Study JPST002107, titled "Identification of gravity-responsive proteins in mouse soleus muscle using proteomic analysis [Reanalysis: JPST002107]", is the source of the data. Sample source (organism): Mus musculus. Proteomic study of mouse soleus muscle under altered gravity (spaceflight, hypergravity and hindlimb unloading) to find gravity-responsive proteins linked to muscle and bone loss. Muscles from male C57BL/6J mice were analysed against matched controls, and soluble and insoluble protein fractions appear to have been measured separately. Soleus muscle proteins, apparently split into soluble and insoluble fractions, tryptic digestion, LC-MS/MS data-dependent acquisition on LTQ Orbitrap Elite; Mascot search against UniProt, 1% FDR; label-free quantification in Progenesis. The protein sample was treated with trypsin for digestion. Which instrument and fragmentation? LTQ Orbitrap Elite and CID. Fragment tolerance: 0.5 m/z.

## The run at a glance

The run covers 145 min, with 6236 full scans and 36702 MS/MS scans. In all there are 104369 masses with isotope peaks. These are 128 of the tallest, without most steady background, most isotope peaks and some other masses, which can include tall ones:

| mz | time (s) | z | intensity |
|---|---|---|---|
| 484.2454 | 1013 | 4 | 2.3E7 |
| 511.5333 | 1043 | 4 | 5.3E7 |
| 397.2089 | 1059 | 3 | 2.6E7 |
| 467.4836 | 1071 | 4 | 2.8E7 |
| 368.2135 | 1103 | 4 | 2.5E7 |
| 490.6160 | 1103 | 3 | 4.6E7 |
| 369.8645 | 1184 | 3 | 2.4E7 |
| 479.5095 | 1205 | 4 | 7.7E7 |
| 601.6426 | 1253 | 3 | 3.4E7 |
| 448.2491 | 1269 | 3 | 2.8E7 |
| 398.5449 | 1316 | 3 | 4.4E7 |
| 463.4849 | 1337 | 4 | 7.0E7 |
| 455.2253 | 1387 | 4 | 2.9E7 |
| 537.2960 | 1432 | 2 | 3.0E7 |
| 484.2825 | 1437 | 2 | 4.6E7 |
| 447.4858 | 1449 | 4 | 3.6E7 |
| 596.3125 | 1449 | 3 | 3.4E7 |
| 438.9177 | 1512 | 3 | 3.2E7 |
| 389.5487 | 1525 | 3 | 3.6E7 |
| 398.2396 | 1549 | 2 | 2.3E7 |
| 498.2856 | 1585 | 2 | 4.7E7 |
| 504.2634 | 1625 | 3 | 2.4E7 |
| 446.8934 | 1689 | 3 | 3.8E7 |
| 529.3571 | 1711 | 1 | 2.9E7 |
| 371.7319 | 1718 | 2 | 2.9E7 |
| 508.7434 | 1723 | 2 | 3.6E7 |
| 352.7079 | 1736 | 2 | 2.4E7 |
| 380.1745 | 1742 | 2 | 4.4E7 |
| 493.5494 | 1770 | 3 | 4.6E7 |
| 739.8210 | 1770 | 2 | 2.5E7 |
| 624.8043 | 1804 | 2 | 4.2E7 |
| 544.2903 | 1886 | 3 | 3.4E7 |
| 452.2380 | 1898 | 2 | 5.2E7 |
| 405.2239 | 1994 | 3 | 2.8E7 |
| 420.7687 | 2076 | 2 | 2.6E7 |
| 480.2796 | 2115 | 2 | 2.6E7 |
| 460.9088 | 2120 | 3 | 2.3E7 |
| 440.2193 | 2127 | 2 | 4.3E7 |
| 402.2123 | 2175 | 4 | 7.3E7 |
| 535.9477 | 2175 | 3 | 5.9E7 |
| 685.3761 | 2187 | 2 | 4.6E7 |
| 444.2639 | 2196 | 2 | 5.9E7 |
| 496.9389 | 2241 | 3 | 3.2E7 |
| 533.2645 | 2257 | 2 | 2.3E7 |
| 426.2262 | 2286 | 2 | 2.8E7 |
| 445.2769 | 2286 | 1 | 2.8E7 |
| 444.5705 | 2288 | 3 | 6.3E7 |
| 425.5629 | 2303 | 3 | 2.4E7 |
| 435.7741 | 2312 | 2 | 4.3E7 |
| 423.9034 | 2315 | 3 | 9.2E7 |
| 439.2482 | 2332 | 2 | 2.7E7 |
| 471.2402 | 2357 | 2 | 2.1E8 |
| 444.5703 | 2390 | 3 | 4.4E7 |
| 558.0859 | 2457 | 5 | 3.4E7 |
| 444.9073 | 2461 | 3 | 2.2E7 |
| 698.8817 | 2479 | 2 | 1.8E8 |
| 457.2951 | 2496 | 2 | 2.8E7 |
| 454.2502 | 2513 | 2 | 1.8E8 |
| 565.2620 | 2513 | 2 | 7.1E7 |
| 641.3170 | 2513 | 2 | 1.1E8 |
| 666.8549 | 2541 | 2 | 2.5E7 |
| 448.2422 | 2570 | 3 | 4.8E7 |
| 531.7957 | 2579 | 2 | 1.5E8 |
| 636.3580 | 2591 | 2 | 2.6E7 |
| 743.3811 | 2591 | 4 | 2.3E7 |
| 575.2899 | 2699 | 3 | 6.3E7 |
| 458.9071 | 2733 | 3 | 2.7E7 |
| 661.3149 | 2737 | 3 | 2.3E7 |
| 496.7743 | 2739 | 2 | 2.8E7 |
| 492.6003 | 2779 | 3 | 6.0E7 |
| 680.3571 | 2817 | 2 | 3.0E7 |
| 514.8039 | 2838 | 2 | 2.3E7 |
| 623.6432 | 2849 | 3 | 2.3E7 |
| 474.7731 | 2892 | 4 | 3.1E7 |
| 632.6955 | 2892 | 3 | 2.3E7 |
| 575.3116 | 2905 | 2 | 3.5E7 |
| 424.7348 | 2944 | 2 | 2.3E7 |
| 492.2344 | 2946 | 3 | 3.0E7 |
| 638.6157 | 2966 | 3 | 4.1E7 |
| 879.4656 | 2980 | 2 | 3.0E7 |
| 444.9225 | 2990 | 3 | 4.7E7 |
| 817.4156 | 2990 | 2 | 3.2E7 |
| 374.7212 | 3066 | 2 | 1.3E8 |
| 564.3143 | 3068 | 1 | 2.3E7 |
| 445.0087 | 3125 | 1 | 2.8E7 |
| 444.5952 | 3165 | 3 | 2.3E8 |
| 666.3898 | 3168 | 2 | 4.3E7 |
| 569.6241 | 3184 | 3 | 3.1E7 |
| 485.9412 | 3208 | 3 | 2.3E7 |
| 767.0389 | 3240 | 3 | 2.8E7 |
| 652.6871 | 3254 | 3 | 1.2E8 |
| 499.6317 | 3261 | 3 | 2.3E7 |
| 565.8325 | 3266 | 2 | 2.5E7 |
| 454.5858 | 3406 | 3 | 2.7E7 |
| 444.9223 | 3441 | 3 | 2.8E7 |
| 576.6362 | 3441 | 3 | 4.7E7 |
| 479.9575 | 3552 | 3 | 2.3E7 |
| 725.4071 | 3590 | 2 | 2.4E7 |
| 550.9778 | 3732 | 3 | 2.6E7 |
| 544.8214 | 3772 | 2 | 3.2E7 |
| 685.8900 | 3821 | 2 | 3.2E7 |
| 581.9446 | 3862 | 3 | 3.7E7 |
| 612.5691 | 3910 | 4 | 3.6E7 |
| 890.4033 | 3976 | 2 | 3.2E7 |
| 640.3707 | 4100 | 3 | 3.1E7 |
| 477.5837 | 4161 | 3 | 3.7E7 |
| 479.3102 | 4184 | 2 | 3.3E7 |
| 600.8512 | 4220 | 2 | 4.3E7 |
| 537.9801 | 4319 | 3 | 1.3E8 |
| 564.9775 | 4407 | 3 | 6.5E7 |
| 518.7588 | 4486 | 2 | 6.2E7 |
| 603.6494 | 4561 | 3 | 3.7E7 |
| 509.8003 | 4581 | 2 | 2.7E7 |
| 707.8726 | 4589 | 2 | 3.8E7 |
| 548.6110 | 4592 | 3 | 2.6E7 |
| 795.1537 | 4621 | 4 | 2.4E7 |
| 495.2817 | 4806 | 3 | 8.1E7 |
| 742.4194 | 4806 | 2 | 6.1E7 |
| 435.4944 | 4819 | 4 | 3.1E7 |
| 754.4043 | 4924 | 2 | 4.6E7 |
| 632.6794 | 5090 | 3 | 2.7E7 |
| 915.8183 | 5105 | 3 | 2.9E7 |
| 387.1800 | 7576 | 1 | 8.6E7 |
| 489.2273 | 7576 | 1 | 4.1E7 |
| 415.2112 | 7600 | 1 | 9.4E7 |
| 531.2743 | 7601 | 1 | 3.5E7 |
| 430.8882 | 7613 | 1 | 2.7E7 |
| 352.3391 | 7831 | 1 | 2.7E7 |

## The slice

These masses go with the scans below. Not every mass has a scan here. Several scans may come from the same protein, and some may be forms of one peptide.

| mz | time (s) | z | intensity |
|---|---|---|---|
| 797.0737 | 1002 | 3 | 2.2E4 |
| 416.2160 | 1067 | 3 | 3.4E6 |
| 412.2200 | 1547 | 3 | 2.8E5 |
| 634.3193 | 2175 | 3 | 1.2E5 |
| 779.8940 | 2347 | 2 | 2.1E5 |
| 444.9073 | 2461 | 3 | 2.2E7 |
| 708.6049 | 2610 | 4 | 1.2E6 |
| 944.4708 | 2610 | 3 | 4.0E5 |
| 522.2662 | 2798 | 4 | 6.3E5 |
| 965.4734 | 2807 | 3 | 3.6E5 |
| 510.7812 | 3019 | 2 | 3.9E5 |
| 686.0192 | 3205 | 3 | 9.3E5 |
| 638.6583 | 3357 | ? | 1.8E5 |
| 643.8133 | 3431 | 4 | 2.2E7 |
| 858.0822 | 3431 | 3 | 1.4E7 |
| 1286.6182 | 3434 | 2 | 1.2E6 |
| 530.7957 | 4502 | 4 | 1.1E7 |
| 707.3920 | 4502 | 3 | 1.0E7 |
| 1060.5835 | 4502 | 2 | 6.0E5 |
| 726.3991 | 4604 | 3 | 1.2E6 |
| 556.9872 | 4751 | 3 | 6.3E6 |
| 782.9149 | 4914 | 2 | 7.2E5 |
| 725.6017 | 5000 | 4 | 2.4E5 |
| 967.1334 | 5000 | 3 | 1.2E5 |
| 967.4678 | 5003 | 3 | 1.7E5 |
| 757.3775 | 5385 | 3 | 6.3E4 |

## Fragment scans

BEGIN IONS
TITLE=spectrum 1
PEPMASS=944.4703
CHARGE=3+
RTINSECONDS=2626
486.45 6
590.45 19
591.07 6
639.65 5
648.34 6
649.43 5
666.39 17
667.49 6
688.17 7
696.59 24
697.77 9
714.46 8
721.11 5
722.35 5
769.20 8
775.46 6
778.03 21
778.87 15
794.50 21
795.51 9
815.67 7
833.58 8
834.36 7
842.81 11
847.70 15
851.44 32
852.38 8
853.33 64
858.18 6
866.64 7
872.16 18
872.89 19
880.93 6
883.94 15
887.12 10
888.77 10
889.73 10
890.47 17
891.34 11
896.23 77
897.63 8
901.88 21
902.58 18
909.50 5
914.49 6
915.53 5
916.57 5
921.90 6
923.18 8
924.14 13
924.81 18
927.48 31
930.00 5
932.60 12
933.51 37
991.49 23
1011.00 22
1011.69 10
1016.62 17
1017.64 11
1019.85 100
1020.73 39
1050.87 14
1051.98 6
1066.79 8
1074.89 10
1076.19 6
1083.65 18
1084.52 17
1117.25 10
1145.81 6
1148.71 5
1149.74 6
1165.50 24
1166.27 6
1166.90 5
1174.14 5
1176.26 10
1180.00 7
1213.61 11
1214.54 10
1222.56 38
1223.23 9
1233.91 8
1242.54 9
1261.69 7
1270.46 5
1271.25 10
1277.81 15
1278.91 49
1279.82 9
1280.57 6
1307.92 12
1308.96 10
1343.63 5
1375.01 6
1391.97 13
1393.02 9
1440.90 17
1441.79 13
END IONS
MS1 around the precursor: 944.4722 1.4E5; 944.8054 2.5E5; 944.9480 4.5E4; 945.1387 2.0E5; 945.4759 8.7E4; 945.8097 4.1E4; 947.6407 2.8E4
Peaks accounted for: 714.46 (y6), 851.44 (y7 +H), 590.45 (y10^2+ +LSK), 696.59 (y12^2+ +PD), 778.03 (y13^2+ +Y), 1019.85 (y17^2+), 1083.65 (y18^2+ +K), 1222.56 (y20^2+ +NY), 1278.91 (y21^2+ +L), 666.39 (b5), 794.50 (b6 +K), 1148.71 (b9 +PQE), 1277.81 (b10 +E), 1440.90 (b11 +Y), 721.11 (b11^2+), 883.94 (b14^2+ +PDL), 1307.92 (b21^2+), 667.49 (b5 M+1), 795.51 (b6 M+1), 852.38 (y7 M+1), 1441.79 (b11 M+1)
Putative IDs:
1. FKLNYKPQEEYPDLSKHNNHMAK, 99%
Source protein: Creatine kinase M-type (Ckm, P07310)

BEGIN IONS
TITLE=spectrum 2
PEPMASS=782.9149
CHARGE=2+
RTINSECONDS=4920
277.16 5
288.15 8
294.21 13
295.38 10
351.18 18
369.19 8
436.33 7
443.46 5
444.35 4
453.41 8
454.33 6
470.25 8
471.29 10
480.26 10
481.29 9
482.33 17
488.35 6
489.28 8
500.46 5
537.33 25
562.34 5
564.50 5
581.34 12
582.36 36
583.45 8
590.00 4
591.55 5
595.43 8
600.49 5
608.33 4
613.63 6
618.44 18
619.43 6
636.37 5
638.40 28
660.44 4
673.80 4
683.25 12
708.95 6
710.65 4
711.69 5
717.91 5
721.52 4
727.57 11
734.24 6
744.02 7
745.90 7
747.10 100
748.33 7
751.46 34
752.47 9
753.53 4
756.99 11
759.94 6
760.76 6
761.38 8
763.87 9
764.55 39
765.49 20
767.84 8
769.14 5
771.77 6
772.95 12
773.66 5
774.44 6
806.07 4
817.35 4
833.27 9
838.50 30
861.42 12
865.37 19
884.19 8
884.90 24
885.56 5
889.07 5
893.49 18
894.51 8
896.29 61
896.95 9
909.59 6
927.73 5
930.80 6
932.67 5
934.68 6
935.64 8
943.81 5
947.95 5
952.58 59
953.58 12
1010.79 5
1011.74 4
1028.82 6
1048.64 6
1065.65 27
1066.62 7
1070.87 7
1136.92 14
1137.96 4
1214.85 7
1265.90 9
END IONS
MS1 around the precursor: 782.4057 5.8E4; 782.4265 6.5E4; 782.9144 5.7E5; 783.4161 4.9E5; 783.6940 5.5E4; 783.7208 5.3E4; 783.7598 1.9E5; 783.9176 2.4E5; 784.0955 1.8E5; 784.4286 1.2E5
Peaks accounted for: 294.21 (y2 +FK), 480.26 (y3 +E(cam)), 537.33 (y4 +G), 638.40 (y5 +T), 751.46 (y6 +L), 838.50 (y7 +S), 952.58 (y8 +N), 1065.65 (y9 +L), 500.46 (b5), 727.57 (b7 +LN), 927.73 (b9 +SL), 1048.64 (y9-17), 482.33 (b5-18), 595.43 (b6-18), 909.59 (b9-18), 752.47 (y6 M+1), 953.58 (y8 M+1), 1066.62 (y9 M+1)
Putative IDs:
1. LSVEALNSLTGE(cam)FK, 60%
2. LSVEALNSLTGEFK(cam), 15%
Source protein: Creatine kinase M-type (Ckm, P07310), if the peptide is right

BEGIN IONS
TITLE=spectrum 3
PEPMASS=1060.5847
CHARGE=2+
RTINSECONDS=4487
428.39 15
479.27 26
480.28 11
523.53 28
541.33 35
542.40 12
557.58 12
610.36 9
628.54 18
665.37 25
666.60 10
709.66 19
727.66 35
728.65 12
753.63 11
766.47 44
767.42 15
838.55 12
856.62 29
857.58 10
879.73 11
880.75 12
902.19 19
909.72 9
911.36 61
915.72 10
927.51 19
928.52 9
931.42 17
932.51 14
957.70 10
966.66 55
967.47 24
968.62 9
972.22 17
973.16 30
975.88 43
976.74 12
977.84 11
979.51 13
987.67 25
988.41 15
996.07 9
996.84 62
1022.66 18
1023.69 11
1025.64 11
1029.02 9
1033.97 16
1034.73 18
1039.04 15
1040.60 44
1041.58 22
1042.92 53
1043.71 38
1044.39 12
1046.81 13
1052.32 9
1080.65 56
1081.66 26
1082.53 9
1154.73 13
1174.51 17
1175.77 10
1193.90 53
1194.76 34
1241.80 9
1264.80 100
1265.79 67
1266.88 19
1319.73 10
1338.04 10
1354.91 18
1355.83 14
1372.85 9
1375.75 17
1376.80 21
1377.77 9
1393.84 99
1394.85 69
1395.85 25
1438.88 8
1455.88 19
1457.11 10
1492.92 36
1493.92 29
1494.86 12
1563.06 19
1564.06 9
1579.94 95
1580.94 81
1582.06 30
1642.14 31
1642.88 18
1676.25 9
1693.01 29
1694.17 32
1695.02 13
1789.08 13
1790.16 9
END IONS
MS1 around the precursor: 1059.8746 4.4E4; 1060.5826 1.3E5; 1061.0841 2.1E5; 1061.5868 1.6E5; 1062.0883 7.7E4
Peaks accounted for: 479.27 (y4), 665.37 (y6 +GE), 766.47 (y7 +T), 879.73 (y8 +L), 966.66 (y9 +S), 1080.65 (y10 +N), 1193.90 (y11 +L), 1264.80 (y12 +A), 1393.84 (y13 +E), 1492.92 (y14 +V), 1579.94 (y15 +S), 1693.01 (y16 +L), 911.36 (y17^2+ +K), 975.88 (y18^2+ +E), 428.39 (b4), 628.54 (b6 +LS), 727.66 (b7 +V), 856.62 (b8 +E), 927.51 (b9 +A), 1040.60 (b10 +L), 1154.73 (b11 +N), 1241.80 (b12 +S), 1354.91 (b13 +L), 1455.88 (b14 +T), 1789.08 (b17 +GEF), 1175.77 (y11-18), 1376.80 (y13-17), 610.36 (b6-18), 838.55 (b8-18), 1022.66 (b10-18), 1438.88 (b14-17), 480.28 (y4 M+1), 728.65 (b7 M+1), 767.42 (y7 M+1), 857.58 (b8 M+1), 928.52 (b9 M+1), 967.47 (y9 M+1), 1041.58 (b10 M+1), 1081.66 (y10 M+1), 1194.76 (y11 M+1), 1265.79 (y12 M+1), 1355.83 (b13 M+1), 1377.77 (y13-17 M+1), 1394.85 (y13 M+1), 1493.92 (y14 M+1), 1580.94 (y15 M+1), 1694.17 (y16 M+1), 1790.16 (b17 M+1)
Putative IDs:
1. AVEKLSVEALNSLTGEFKGK, 99%
Source protein: Creatine kinase M-type (Ckm, P07310)

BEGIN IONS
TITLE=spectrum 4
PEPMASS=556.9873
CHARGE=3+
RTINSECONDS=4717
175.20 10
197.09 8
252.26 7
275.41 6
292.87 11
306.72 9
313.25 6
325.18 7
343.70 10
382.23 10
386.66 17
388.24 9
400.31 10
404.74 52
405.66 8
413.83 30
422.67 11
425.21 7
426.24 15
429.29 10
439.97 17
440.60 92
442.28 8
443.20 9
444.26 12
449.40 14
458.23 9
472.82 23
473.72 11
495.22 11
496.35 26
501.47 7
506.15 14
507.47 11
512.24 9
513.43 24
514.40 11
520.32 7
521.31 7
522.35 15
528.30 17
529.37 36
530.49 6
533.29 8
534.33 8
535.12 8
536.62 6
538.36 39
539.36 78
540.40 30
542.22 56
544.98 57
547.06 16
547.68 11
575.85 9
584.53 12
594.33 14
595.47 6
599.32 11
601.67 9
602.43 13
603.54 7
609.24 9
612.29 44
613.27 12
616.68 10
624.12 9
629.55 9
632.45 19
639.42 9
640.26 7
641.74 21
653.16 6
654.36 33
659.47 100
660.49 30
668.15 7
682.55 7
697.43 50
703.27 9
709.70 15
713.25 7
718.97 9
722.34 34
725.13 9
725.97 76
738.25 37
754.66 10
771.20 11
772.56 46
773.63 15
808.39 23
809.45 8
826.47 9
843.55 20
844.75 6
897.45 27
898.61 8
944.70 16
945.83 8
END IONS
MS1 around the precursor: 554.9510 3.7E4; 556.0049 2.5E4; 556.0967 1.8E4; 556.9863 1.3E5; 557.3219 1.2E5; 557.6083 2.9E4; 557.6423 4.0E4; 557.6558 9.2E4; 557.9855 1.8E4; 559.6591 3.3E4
Peaks accounted for: 659.47 (y5), 772.56 (y6 +I), 444.26 (y7^2+ +D), 472.82 (y8^2+ +G), 529.37 (y9^2+ +L), 612.29 (b6), 306.72 (b6^2+), 897.45 (b9 +LGD), 449.40 (b9^2+), 506.15 (b10^2+ +I), 382.23 (b3-17), 594.33 (b6-18), 442.28 (a4), 595.47 (b6-18 M+1), 613.27 (b6 M+1), 660.49 (y5 M+1), 773.63 (y6 M+1), 898.61 (b9 M+1)
Putative IDs:
1. LREAAALGDIREVQK, 95%
Source protein: Ankyrin repeat domain-containing protein 40 (Ankrd40, Q5SUE8)

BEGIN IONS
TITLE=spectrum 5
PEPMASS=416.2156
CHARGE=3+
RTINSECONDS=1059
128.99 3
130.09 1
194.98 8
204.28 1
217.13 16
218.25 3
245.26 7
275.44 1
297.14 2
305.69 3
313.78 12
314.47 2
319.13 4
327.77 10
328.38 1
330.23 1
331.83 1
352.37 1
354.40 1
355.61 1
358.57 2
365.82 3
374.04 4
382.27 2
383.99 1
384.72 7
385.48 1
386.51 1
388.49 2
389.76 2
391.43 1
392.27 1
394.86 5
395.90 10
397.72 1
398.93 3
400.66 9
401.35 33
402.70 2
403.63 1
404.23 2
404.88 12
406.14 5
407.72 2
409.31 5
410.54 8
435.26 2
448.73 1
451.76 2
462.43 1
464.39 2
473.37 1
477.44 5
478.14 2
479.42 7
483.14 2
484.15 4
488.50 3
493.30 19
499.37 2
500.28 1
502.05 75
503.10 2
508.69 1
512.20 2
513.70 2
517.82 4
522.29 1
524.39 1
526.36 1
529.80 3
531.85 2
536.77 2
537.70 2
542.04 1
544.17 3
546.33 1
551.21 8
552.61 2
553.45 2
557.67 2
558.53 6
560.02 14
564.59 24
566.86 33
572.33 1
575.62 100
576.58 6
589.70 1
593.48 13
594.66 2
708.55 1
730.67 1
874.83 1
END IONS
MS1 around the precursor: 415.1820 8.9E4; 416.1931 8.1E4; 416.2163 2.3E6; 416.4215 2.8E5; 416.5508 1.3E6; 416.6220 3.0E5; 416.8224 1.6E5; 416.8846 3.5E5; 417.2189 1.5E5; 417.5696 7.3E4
Peaks accounted for: 479.42 (y3 +K(cam)FK), 593.48 (y4 +N), 365.82 (y5^2+ +H), 502.05 (y8^2+ +GNT), 575.62 (y9^2+ +F), 245.26 (b2 +PF), 327.77 (b6^2+), 384.72 (b7^2+ +N), 477.44 (b8^2+ +K(cam)), 499.37 (b5-18), 217.13 (a2), 594.66 (y4 M+1)
Putative IDs:
1. PFGNTHNK(cam)FK, 65%
2. PFGNTHNKFK(cam), 10%
Source protein: Creatine kinase M-type (Ckm, P07310), if the peptide is right

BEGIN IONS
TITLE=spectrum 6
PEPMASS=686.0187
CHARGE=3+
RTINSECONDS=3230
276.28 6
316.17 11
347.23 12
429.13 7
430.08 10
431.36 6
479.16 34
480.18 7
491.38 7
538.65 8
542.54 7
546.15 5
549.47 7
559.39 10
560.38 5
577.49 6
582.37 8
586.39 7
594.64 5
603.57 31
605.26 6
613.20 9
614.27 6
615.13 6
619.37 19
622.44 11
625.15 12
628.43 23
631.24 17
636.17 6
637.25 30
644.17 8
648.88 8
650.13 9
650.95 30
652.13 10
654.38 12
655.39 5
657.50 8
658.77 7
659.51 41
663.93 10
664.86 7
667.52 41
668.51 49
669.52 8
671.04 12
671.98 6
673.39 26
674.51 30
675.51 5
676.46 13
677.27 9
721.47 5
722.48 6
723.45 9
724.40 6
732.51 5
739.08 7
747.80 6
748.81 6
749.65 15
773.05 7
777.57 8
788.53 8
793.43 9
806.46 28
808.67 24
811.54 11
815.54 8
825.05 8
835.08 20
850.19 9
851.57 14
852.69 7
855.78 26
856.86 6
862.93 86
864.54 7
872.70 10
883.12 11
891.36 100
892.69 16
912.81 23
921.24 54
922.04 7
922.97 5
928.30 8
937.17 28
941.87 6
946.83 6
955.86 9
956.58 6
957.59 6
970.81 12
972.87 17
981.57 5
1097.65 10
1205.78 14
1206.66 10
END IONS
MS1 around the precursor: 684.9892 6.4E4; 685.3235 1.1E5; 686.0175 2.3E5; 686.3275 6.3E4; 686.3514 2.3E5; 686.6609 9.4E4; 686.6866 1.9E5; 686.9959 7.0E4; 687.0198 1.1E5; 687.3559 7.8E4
Peaks accounted for: nothing assigned
Putative IDs: not identified

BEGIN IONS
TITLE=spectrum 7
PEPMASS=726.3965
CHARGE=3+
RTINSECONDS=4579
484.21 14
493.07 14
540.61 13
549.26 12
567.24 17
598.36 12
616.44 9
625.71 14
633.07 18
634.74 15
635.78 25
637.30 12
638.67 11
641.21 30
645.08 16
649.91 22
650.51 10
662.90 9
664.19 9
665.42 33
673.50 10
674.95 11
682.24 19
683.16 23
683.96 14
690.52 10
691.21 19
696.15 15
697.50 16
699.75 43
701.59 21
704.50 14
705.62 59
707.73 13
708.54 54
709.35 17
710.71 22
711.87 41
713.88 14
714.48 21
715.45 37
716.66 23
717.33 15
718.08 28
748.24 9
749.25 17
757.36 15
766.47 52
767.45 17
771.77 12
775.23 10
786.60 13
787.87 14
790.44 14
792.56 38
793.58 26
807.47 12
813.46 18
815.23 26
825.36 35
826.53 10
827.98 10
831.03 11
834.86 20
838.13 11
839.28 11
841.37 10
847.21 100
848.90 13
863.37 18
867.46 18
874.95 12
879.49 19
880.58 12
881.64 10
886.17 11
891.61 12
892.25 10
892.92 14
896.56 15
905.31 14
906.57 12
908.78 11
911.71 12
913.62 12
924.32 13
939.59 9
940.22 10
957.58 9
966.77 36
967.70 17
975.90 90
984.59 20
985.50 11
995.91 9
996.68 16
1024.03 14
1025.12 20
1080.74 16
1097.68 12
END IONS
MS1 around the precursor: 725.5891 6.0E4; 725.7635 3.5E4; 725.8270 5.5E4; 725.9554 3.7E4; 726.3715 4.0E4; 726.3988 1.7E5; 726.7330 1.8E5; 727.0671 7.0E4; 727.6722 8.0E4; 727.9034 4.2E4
Relative to scan 3, this peptide measures about 57.01 Da heavier. Shared peaks include that scan's y6, y7, y8, y9 and y18^2+. Shifted by that mass: that scan's b8 to 913.62, b9 to 984.59, b10 to 1097.68.
Peaks accounted for: 665.42 (y6), 766.47 (y7 +T), 879.49 (y8 +L), 966.77 (y9 +S), 633.07 (y12^2+ +ALN), 790.44 (y15^2+ +SVE), 847.21 (y16^2+ +L), 975.90 (y18^2+ +EK), 1025.12 (y19^2+ +V), 598.36 (b5), 913.62 (b8 +SVE), 984.59 (b9 +A), 1097.68 (b10 +L), 649.91 (b12^2+ +NS), 697.50 (y13^2+ or b13-18^2+), 767.45 (y7 M+1), 880.58 (y8 M+1), 967.70 (y9 M+1), 985.50 (b9 M+1)
Putative IDs:
1. (cam)-AVEKLSVEALNSLTGEFKGK, 50%
2. AVEK(cam)LSVEALNSLTGEFKGK, 25%
Source protein: Creatine kinase M-type (Ckm, P07310), if the peptide is right

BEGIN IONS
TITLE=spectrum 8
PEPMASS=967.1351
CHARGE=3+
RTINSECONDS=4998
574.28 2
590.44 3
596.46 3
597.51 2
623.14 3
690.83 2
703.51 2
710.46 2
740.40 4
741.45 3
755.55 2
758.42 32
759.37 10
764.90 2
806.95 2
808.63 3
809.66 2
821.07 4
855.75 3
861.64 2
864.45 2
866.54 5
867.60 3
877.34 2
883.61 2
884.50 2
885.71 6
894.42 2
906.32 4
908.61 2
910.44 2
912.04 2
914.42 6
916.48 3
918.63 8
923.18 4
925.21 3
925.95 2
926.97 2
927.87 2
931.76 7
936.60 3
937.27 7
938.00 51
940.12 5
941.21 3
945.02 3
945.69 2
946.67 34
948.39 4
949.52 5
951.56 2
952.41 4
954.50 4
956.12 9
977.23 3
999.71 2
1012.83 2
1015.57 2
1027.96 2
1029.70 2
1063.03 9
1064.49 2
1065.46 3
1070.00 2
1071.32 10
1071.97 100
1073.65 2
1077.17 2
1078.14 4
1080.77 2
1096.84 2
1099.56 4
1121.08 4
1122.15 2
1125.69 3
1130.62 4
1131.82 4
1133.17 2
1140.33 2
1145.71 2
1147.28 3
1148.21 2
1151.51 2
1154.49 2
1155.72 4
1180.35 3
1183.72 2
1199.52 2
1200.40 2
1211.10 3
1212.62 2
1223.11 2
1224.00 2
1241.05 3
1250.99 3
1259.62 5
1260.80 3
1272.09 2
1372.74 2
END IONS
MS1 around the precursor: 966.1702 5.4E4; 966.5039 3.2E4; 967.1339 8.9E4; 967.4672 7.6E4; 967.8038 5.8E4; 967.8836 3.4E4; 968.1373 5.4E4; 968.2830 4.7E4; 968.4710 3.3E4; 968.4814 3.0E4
Peaks accounted for: 590.44 (y5), 703.51 (y6 +L), 866.54 (y7 +Y), 1029.70 (y8 +Y), 1130.62 (y9 +T), 1259.62 (y10 +E), 1071.97 (y17^2+), 758.42 (b7), 918.63 (b23^3+), 759.37 (b7 M+1), 867.60 (y7 M+1), 1260.80 (y10 M+1)
Putative IDs:
1. LATDKNDPHLC(cam)DFIETYYLSEQVK, 99%
Source protein: Ferritin heavy chain (Fth1, P09528)

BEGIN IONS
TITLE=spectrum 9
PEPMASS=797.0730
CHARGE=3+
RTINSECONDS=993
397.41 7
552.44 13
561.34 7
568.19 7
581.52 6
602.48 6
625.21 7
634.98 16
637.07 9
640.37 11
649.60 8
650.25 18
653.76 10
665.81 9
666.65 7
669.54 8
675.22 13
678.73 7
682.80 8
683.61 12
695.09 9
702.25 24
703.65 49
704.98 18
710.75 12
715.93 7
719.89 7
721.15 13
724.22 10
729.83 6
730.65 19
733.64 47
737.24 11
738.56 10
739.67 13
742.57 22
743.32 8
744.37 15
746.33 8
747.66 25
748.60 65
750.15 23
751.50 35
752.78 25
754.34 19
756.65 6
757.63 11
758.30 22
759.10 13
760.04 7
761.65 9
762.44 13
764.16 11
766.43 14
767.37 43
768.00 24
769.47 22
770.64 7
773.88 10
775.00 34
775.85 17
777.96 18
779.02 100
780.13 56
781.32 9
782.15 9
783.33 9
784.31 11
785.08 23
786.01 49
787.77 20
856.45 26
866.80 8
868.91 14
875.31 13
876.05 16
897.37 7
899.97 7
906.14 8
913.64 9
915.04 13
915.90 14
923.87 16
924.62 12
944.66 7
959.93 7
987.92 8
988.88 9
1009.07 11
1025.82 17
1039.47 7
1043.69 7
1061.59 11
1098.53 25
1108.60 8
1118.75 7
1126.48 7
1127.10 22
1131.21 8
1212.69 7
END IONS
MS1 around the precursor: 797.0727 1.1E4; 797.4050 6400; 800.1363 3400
Peaks accounted for: nothing assigned
Putative IDs: unidentified

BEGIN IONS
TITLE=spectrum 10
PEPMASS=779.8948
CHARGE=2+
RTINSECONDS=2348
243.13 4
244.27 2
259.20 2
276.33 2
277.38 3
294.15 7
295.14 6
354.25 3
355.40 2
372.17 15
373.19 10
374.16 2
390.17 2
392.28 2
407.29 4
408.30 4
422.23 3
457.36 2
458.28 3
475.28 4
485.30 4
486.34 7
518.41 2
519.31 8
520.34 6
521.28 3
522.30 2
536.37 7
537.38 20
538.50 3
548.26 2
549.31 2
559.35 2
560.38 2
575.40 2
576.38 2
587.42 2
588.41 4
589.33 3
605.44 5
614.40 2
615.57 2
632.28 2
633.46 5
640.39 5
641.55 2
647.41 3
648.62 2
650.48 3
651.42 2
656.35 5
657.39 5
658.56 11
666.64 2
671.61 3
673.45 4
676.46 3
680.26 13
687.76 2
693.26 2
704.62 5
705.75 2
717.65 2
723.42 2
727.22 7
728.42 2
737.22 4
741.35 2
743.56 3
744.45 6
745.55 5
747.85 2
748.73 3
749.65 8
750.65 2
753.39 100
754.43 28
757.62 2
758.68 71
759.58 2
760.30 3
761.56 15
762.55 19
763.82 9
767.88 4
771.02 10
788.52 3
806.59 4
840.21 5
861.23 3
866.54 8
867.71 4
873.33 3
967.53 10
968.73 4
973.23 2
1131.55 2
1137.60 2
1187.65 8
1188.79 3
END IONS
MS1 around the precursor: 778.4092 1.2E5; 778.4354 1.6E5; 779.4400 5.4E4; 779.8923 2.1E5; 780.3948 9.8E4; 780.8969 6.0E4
Peaks accounted for: 422.23 (y3 +C(cam)SR), 559.35 (y4 +H), 656.35 (y5 +P), 753.39 (y6 +P), 866.54 (y7 +L), 967.53 (y8 +T), 1187.65 (y10 +GY), 658.56 (y11^2+ +K), 372.17 (b3 +(carb)-SIK), 806.59 (b7), 1137.60 (b10 +PPH), 354.25 (b3-18), 575.40 (b5-17), 676.46 (b6-17), 788.52 (b7-18), 771.02 (parent-18^2+), 754.43 (y6 M+1), 867.71 (y7 M+1), 968.73 (y8 M+1), 1188.79 (y10 M+1)
Putative IDs:
1. (carb)-SIKGYTLPPHC(cam)SR, 55%
2. SIK(carb)GYTLPPHC(cam)SR, 35%
Source protein: Creatine kinase M-type (Ckm, P07310)

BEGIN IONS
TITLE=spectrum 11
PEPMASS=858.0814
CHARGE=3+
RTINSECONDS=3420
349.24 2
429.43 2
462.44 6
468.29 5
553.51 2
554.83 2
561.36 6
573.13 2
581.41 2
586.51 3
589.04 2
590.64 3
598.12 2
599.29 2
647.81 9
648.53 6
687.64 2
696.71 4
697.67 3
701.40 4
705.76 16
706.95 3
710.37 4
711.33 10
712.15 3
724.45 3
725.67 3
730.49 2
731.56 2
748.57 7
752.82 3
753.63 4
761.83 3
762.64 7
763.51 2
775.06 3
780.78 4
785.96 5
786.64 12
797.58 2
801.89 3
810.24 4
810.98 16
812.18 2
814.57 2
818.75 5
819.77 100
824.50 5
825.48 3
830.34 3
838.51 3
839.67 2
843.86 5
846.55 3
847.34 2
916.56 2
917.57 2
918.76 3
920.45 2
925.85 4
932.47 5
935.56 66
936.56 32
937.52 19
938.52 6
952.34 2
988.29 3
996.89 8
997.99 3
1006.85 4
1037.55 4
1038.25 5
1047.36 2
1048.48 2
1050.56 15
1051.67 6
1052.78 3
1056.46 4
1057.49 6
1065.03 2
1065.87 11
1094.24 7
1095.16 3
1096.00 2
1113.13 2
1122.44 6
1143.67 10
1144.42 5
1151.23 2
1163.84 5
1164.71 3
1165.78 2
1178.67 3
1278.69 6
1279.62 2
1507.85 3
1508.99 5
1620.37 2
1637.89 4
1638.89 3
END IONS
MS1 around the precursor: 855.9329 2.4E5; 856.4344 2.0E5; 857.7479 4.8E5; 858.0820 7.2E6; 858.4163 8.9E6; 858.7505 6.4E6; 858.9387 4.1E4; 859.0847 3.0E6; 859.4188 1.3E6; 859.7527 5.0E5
Peaks accounted for: 349.24 (y3 +SSR), 462.44 (y4 +L), 561.36 (y5 +V), 724.45 (y6 +Y), 838.51 (y7 +N), 935.56 (y8 +P), 1050.56 (y9 +D), 1278.69 (y11 +DL), 1507.85 (y14 +GGD), 996.89 (y18^2+), 1065.03 (y19^2+ +H), 1178.67 (y21^2+ +LN), 710.37 (b6), 824.50 (b7 +N), 647.81 (b12^2+), 705.76 (b13^2+ +D), 1637.89 (b15 +LD), 819.77 (b15^2+), 917.57 (y8-18), 825.48 (b7 M+1), 839.67 (y7 M+1), 936.56 (y8 M+1), 1051.67 (y9 M+1), 1279.62 (y11 M+1), 1638.89 (b15 M+1)
Putative IDs:
1. TDLNHENLKGGDDLDPNYVLSSR, 99%
Source protein: Creatine kinase M-type (Ckm, P07310)

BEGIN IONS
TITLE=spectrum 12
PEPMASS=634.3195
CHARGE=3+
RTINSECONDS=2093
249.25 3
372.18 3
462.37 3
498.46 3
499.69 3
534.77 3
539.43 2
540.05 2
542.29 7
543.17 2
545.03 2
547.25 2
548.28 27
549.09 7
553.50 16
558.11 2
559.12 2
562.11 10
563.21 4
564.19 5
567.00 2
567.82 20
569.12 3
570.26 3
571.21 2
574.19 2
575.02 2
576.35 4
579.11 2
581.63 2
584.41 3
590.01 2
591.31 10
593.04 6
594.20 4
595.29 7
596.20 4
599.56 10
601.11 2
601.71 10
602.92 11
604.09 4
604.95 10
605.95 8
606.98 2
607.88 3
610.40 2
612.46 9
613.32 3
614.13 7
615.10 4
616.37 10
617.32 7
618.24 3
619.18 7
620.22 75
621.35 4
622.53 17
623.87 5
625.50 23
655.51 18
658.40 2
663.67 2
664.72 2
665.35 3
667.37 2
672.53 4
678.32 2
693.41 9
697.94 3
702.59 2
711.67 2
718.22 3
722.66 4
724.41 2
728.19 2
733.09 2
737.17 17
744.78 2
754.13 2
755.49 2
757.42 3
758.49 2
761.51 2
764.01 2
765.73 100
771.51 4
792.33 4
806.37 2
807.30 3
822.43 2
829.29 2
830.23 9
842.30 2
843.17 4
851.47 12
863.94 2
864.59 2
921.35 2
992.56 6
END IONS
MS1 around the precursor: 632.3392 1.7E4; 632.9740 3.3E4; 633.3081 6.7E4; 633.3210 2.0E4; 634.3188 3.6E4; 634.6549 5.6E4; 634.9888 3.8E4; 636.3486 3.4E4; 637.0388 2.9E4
Peaks accounted for: 548.28 (y9^2+), 604.95 (y10^2+ +L), 655.51 (y11^2+ +T), 737.17 (y12^2+ +Y), 765.73 (y13^2+ +G), 553.50 (y14^3+ +K), 591.31 (y15^3+ +I), 372.18 (b3 +(carb)-SIK), 693.41 (b6 +GYT), 806.37 (b7 +L)
Putative IDs:
1. (carb)-SIKGYTLPPHC(cam)SRGER, 80%
Source protein: Creatine kinase M-type (Ckm, P07310), if the peptide is right

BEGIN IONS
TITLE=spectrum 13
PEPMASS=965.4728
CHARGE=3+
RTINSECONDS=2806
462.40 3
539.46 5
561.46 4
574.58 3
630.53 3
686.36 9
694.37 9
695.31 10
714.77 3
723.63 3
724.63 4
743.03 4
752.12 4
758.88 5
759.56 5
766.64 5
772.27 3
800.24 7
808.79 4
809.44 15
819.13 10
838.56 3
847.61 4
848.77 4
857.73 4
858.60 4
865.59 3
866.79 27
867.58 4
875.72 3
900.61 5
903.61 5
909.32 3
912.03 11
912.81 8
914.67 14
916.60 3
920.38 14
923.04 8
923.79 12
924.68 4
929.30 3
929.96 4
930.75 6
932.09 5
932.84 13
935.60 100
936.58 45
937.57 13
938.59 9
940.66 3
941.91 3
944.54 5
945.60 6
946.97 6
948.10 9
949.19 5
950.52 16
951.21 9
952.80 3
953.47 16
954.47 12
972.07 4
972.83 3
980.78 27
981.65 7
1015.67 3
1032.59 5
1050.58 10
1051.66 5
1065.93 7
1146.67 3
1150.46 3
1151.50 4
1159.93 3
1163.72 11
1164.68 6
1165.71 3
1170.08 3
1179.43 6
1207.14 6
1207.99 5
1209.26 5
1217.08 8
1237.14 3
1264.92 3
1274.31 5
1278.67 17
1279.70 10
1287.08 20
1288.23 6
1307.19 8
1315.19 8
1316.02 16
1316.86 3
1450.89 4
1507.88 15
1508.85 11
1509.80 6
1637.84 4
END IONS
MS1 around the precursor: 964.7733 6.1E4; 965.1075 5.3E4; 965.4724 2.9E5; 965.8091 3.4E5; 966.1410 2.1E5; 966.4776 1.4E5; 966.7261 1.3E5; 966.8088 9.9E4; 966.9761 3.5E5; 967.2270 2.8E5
Peaks accounted for: nothing assigned
Putative IDs: no peptide assigned

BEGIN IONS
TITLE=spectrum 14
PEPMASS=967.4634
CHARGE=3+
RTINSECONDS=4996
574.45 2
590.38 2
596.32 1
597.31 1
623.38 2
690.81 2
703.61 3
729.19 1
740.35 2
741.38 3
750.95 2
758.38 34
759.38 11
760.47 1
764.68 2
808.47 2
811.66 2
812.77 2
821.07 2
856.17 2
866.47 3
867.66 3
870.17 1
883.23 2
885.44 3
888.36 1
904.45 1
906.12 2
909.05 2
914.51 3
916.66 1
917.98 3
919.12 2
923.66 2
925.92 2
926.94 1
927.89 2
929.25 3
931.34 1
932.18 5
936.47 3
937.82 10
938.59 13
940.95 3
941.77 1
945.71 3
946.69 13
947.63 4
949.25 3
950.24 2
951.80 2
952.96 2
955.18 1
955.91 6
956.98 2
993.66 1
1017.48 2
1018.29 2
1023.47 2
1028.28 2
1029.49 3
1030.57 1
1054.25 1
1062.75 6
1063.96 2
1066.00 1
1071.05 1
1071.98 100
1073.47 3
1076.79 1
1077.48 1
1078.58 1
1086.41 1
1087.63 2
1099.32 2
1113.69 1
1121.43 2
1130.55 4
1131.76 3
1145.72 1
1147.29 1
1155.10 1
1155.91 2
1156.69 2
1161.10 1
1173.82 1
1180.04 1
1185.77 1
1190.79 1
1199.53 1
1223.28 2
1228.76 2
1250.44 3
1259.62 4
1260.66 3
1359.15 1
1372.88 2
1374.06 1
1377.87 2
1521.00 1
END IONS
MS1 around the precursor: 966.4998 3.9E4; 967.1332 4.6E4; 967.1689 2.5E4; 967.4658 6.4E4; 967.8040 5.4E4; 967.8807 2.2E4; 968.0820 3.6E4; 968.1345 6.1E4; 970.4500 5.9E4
Peaks accounted for: nothing assigned
Putative IDs: unidentified

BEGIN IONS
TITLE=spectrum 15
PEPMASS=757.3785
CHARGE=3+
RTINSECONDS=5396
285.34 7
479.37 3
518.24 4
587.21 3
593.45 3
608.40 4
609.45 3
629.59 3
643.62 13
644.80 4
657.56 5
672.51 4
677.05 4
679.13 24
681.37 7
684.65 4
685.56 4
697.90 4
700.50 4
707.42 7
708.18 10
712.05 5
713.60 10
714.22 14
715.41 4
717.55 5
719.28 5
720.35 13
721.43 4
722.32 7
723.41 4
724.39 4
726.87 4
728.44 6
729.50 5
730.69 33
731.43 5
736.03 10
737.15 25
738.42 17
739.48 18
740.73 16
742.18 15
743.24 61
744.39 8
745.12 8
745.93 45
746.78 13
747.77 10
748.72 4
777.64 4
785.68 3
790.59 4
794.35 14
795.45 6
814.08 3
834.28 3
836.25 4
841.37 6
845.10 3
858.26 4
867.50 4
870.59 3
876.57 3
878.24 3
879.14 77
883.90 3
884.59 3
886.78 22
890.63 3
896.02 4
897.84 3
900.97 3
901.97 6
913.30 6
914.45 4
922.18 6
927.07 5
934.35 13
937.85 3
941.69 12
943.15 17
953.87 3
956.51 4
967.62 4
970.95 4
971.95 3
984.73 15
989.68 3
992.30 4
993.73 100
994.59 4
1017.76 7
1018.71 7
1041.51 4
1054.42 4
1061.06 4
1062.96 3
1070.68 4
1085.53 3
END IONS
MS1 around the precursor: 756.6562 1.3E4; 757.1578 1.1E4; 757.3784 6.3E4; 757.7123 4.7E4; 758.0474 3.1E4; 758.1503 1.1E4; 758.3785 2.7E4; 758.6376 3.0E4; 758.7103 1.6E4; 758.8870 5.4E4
Peaks accounted for: 518.24 (y4), 681.37 (y5 +Y), 794.35 (y6 +I), 941.69 (y7 +F), 879.14 (y14^2+), 943.15 (y15^2+ +Q), 993.73 (y16^2+ +T), 285.34 (b2 +(carb)-LK), 956.51 (b8), 1085.53 (b9 +E)
Putative IDs:
1. (carb)-LKTQPTDEEMLFIYSHFK, 45%
2. LK(carb)TQPTDEEMLFIYSHFK, 40%
Source protein: Acyl-CoA-binding protein (Dbi, P31786)

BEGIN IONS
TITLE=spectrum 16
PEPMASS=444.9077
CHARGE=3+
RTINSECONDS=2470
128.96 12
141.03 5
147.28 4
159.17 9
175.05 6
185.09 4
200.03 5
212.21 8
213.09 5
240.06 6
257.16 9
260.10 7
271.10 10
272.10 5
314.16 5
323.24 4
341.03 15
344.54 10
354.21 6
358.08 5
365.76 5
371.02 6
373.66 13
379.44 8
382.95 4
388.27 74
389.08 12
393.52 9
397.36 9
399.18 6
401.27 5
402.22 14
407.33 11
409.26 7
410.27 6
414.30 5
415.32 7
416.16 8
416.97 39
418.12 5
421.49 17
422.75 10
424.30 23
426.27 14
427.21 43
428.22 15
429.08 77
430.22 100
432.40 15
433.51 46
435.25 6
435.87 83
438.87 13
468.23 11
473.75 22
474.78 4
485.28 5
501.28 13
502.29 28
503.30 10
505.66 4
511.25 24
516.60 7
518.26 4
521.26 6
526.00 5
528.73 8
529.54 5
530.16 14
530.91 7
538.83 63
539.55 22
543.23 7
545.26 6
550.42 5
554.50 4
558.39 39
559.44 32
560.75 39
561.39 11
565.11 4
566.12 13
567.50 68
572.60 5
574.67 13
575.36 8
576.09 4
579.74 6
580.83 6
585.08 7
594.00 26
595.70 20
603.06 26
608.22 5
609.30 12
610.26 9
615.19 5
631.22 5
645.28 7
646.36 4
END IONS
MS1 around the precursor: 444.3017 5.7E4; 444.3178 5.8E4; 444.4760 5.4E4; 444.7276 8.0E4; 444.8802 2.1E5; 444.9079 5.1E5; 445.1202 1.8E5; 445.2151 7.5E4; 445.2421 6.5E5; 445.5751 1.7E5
Peaks accounted for: 260.10 (y2 +LK), 388.27 (y3 +K), 502.29 (y4 +N), 538.83 (y8^2+), 603.06 (y9^2+ +K), 257.16 (b2 +(cam)-AK), 558.39 (b4 +WD), 645.28 (b5 +S), 594.00 (b9^2+ or y9-18^2+), 159.17 (imm W), 389.08 (y3 M+1), 503.30 (y4 M+1)
Putative IDs:
1. (cam)-AKWDSWNKLK, 40%
2. AK(cam)WDSWNKLK, 30%
Source protein: Acyl-CoA-binding protein (Dbi, P31786), if the peptide is right

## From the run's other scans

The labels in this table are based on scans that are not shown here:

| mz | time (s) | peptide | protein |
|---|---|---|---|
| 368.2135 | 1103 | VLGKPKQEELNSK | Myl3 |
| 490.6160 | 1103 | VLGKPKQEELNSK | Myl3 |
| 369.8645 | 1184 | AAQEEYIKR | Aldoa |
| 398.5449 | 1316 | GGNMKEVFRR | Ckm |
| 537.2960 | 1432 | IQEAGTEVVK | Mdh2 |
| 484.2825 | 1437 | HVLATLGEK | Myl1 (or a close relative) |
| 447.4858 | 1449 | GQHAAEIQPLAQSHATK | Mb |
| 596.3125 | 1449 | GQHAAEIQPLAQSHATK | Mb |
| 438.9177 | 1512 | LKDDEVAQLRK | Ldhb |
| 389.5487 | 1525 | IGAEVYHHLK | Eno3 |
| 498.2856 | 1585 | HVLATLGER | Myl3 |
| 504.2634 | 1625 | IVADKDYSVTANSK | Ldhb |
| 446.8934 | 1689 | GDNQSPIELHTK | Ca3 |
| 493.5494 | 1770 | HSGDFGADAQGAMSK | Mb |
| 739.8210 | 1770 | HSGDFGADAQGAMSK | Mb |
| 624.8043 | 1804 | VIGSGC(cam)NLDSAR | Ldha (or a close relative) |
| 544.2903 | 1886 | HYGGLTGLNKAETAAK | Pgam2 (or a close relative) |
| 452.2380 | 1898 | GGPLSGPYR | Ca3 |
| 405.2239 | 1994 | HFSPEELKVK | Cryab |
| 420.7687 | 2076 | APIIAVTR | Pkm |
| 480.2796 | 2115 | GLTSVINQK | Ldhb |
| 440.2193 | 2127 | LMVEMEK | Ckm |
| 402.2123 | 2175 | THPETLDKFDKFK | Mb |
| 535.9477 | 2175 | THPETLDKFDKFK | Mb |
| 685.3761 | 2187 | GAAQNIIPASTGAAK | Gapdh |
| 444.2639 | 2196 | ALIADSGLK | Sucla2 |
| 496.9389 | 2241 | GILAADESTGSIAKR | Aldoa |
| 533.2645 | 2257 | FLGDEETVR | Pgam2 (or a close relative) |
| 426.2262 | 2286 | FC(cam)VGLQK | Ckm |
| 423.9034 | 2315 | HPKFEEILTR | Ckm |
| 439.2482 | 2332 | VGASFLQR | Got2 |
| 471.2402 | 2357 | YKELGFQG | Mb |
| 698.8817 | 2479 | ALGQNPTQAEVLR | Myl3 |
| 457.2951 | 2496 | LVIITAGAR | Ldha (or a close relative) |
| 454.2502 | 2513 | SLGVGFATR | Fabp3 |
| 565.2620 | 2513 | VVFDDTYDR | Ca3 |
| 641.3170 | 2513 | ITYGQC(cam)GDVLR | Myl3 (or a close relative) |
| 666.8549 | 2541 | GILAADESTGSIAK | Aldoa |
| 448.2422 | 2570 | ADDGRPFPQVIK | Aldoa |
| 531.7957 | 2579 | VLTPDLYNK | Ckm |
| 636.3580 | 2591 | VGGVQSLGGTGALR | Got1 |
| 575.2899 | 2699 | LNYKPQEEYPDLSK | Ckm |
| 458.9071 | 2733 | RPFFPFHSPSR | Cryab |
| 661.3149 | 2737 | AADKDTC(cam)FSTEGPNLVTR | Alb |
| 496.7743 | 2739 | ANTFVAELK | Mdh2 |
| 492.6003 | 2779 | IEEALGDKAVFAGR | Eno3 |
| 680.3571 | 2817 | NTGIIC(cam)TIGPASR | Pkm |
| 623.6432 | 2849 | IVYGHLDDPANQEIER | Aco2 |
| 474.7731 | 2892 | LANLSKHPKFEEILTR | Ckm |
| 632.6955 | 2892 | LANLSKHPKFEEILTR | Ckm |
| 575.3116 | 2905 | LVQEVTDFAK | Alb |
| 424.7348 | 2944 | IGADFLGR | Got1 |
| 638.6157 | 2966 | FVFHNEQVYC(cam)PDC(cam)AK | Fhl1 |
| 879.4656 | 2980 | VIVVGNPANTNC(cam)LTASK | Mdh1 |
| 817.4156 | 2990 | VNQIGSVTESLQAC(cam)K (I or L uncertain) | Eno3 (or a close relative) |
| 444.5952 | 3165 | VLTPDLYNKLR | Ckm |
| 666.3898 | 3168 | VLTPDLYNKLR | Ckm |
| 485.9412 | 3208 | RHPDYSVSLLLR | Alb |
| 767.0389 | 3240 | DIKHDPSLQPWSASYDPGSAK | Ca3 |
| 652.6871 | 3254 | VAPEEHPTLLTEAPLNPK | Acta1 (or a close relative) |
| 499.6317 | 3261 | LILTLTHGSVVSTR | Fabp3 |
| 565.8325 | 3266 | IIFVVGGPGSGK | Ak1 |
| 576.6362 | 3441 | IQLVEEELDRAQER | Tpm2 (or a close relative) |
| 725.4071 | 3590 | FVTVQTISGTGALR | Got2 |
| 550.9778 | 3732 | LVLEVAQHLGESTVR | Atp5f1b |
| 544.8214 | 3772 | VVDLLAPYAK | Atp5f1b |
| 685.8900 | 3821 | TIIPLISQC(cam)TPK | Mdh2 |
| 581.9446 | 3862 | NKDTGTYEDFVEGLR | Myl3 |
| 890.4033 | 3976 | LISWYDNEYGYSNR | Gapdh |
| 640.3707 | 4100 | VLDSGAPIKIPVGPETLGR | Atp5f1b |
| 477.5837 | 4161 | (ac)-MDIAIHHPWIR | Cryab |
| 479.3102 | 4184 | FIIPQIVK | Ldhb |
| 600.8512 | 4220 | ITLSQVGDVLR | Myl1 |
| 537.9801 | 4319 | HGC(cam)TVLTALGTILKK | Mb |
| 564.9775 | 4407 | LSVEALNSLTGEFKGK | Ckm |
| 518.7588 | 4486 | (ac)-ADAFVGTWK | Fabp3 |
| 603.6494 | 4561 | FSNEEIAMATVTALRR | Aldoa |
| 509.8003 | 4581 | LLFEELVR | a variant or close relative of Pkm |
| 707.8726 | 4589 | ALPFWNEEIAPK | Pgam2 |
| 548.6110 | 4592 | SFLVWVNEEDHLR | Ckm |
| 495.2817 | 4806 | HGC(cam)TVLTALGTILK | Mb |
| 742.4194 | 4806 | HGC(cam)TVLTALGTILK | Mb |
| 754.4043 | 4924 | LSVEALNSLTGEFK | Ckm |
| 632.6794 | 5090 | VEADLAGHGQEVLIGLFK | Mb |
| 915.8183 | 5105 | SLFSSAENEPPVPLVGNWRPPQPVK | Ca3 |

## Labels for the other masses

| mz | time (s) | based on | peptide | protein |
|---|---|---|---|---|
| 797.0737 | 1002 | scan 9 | unknown | - |
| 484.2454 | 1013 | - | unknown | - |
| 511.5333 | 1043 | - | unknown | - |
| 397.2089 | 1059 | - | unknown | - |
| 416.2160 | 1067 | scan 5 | PFGNTHNK(cam)FK (uncertain) | Ckm, if the peptide is right |
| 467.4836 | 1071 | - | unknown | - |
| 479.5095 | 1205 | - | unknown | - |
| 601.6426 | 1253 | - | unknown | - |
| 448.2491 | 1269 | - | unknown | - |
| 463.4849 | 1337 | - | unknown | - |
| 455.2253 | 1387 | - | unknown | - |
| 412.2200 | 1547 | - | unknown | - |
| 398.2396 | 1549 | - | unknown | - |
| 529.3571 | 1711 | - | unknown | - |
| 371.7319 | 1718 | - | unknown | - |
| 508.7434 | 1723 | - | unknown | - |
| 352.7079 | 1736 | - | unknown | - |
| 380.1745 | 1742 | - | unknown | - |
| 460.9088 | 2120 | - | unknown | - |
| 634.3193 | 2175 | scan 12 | (carb)-SIKGYTLPPHC(cam)SRGER (uncertain) | Ckm, if the peptide is right |
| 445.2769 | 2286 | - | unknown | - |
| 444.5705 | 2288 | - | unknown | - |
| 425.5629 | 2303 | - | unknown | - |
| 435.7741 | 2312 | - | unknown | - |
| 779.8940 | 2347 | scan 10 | (carb)-SIKGYTLPPHC(cam)SR (site uncertain) | Ckm |
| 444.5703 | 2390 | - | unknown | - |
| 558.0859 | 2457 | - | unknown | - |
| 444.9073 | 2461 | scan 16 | (cam)-AKWDSWNKLK (only a guess) | Dbi, if the peptide is right |
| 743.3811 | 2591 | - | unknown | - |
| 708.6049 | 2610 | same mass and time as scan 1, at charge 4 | FKLNYKPQEEYPDLSKHNNHMAK | Ckm |
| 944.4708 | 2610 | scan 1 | FKLNYKPQEEYPDLSKHNNHMAK | Ckm |
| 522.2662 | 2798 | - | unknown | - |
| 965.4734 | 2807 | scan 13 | unknown | - |
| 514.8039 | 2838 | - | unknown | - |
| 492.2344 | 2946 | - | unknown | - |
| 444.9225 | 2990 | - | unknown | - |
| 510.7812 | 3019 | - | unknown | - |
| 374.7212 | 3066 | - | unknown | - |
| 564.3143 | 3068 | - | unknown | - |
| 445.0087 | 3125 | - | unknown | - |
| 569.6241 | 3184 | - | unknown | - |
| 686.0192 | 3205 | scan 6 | unknown | - |
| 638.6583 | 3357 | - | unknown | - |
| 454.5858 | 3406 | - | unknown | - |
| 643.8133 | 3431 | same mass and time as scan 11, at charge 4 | TDLNHENLKGGDDLDPNYVLSSR | Ckm |
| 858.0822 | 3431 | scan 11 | TDLNHENLKGGDDLDPNYVLSSR | Ckm |
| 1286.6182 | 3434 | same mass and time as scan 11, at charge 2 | TDLNHENLKGGDDLDPNYVLSSR | Ckm |
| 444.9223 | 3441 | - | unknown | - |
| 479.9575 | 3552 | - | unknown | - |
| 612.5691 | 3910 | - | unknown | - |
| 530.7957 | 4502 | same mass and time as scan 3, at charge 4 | AVEKLSVEALNSLTGEFKGK | Ckm |
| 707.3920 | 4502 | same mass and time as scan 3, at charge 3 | AVEKLSVEALNSLTGEFKGK | Ckm |
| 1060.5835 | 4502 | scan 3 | AVEKLSVEALNSLTGEFKGK | Ckm |
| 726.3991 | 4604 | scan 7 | (cam)-AVEKLSVEALNSLTGEFKGK (uncertain) | Ckm, if the peptide is right |
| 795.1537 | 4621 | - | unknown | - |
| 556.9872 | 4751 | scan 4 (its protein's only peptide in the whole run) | LREAAALGDIREVQK | Ankrd40 (rests on one peptide) |
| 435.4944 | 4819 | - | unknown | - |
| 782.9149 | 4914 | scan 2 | LSVEALNSLTGE(cam)FK (uncertain) | Ckm, if the peptide is right |
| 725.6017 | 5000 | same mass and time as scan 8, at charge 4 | LATDKNDPHLC(cam)DFIETYYLSEQVK | Fth1 |
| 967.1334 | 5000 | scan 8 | LATDKNDPHLC(cam)DFIETYYLSEQVK | Fth1 |
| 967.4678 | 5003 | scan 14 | unknown | - |
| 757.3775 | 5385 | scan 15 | (carb)-LKTQPTDEEMLFIYSHFK (site uncertain) | Dbi |
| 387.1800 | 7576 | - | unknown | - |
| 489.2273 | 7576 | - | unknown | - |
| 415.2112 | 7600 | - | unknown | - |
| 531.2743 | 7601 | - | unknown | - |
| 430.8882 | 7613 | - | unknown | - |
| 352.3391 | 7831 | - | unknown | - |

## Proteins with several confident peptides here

- Scans 1, 3, 10 and 11: 4 peptides of Creatine kinase M-type (Ckm, P07310). These scans cover residues 10-32, 108-130, 136-148 and 153-172 of its 381 residues. Scans 2, 5, 7 and 12 may belong here too.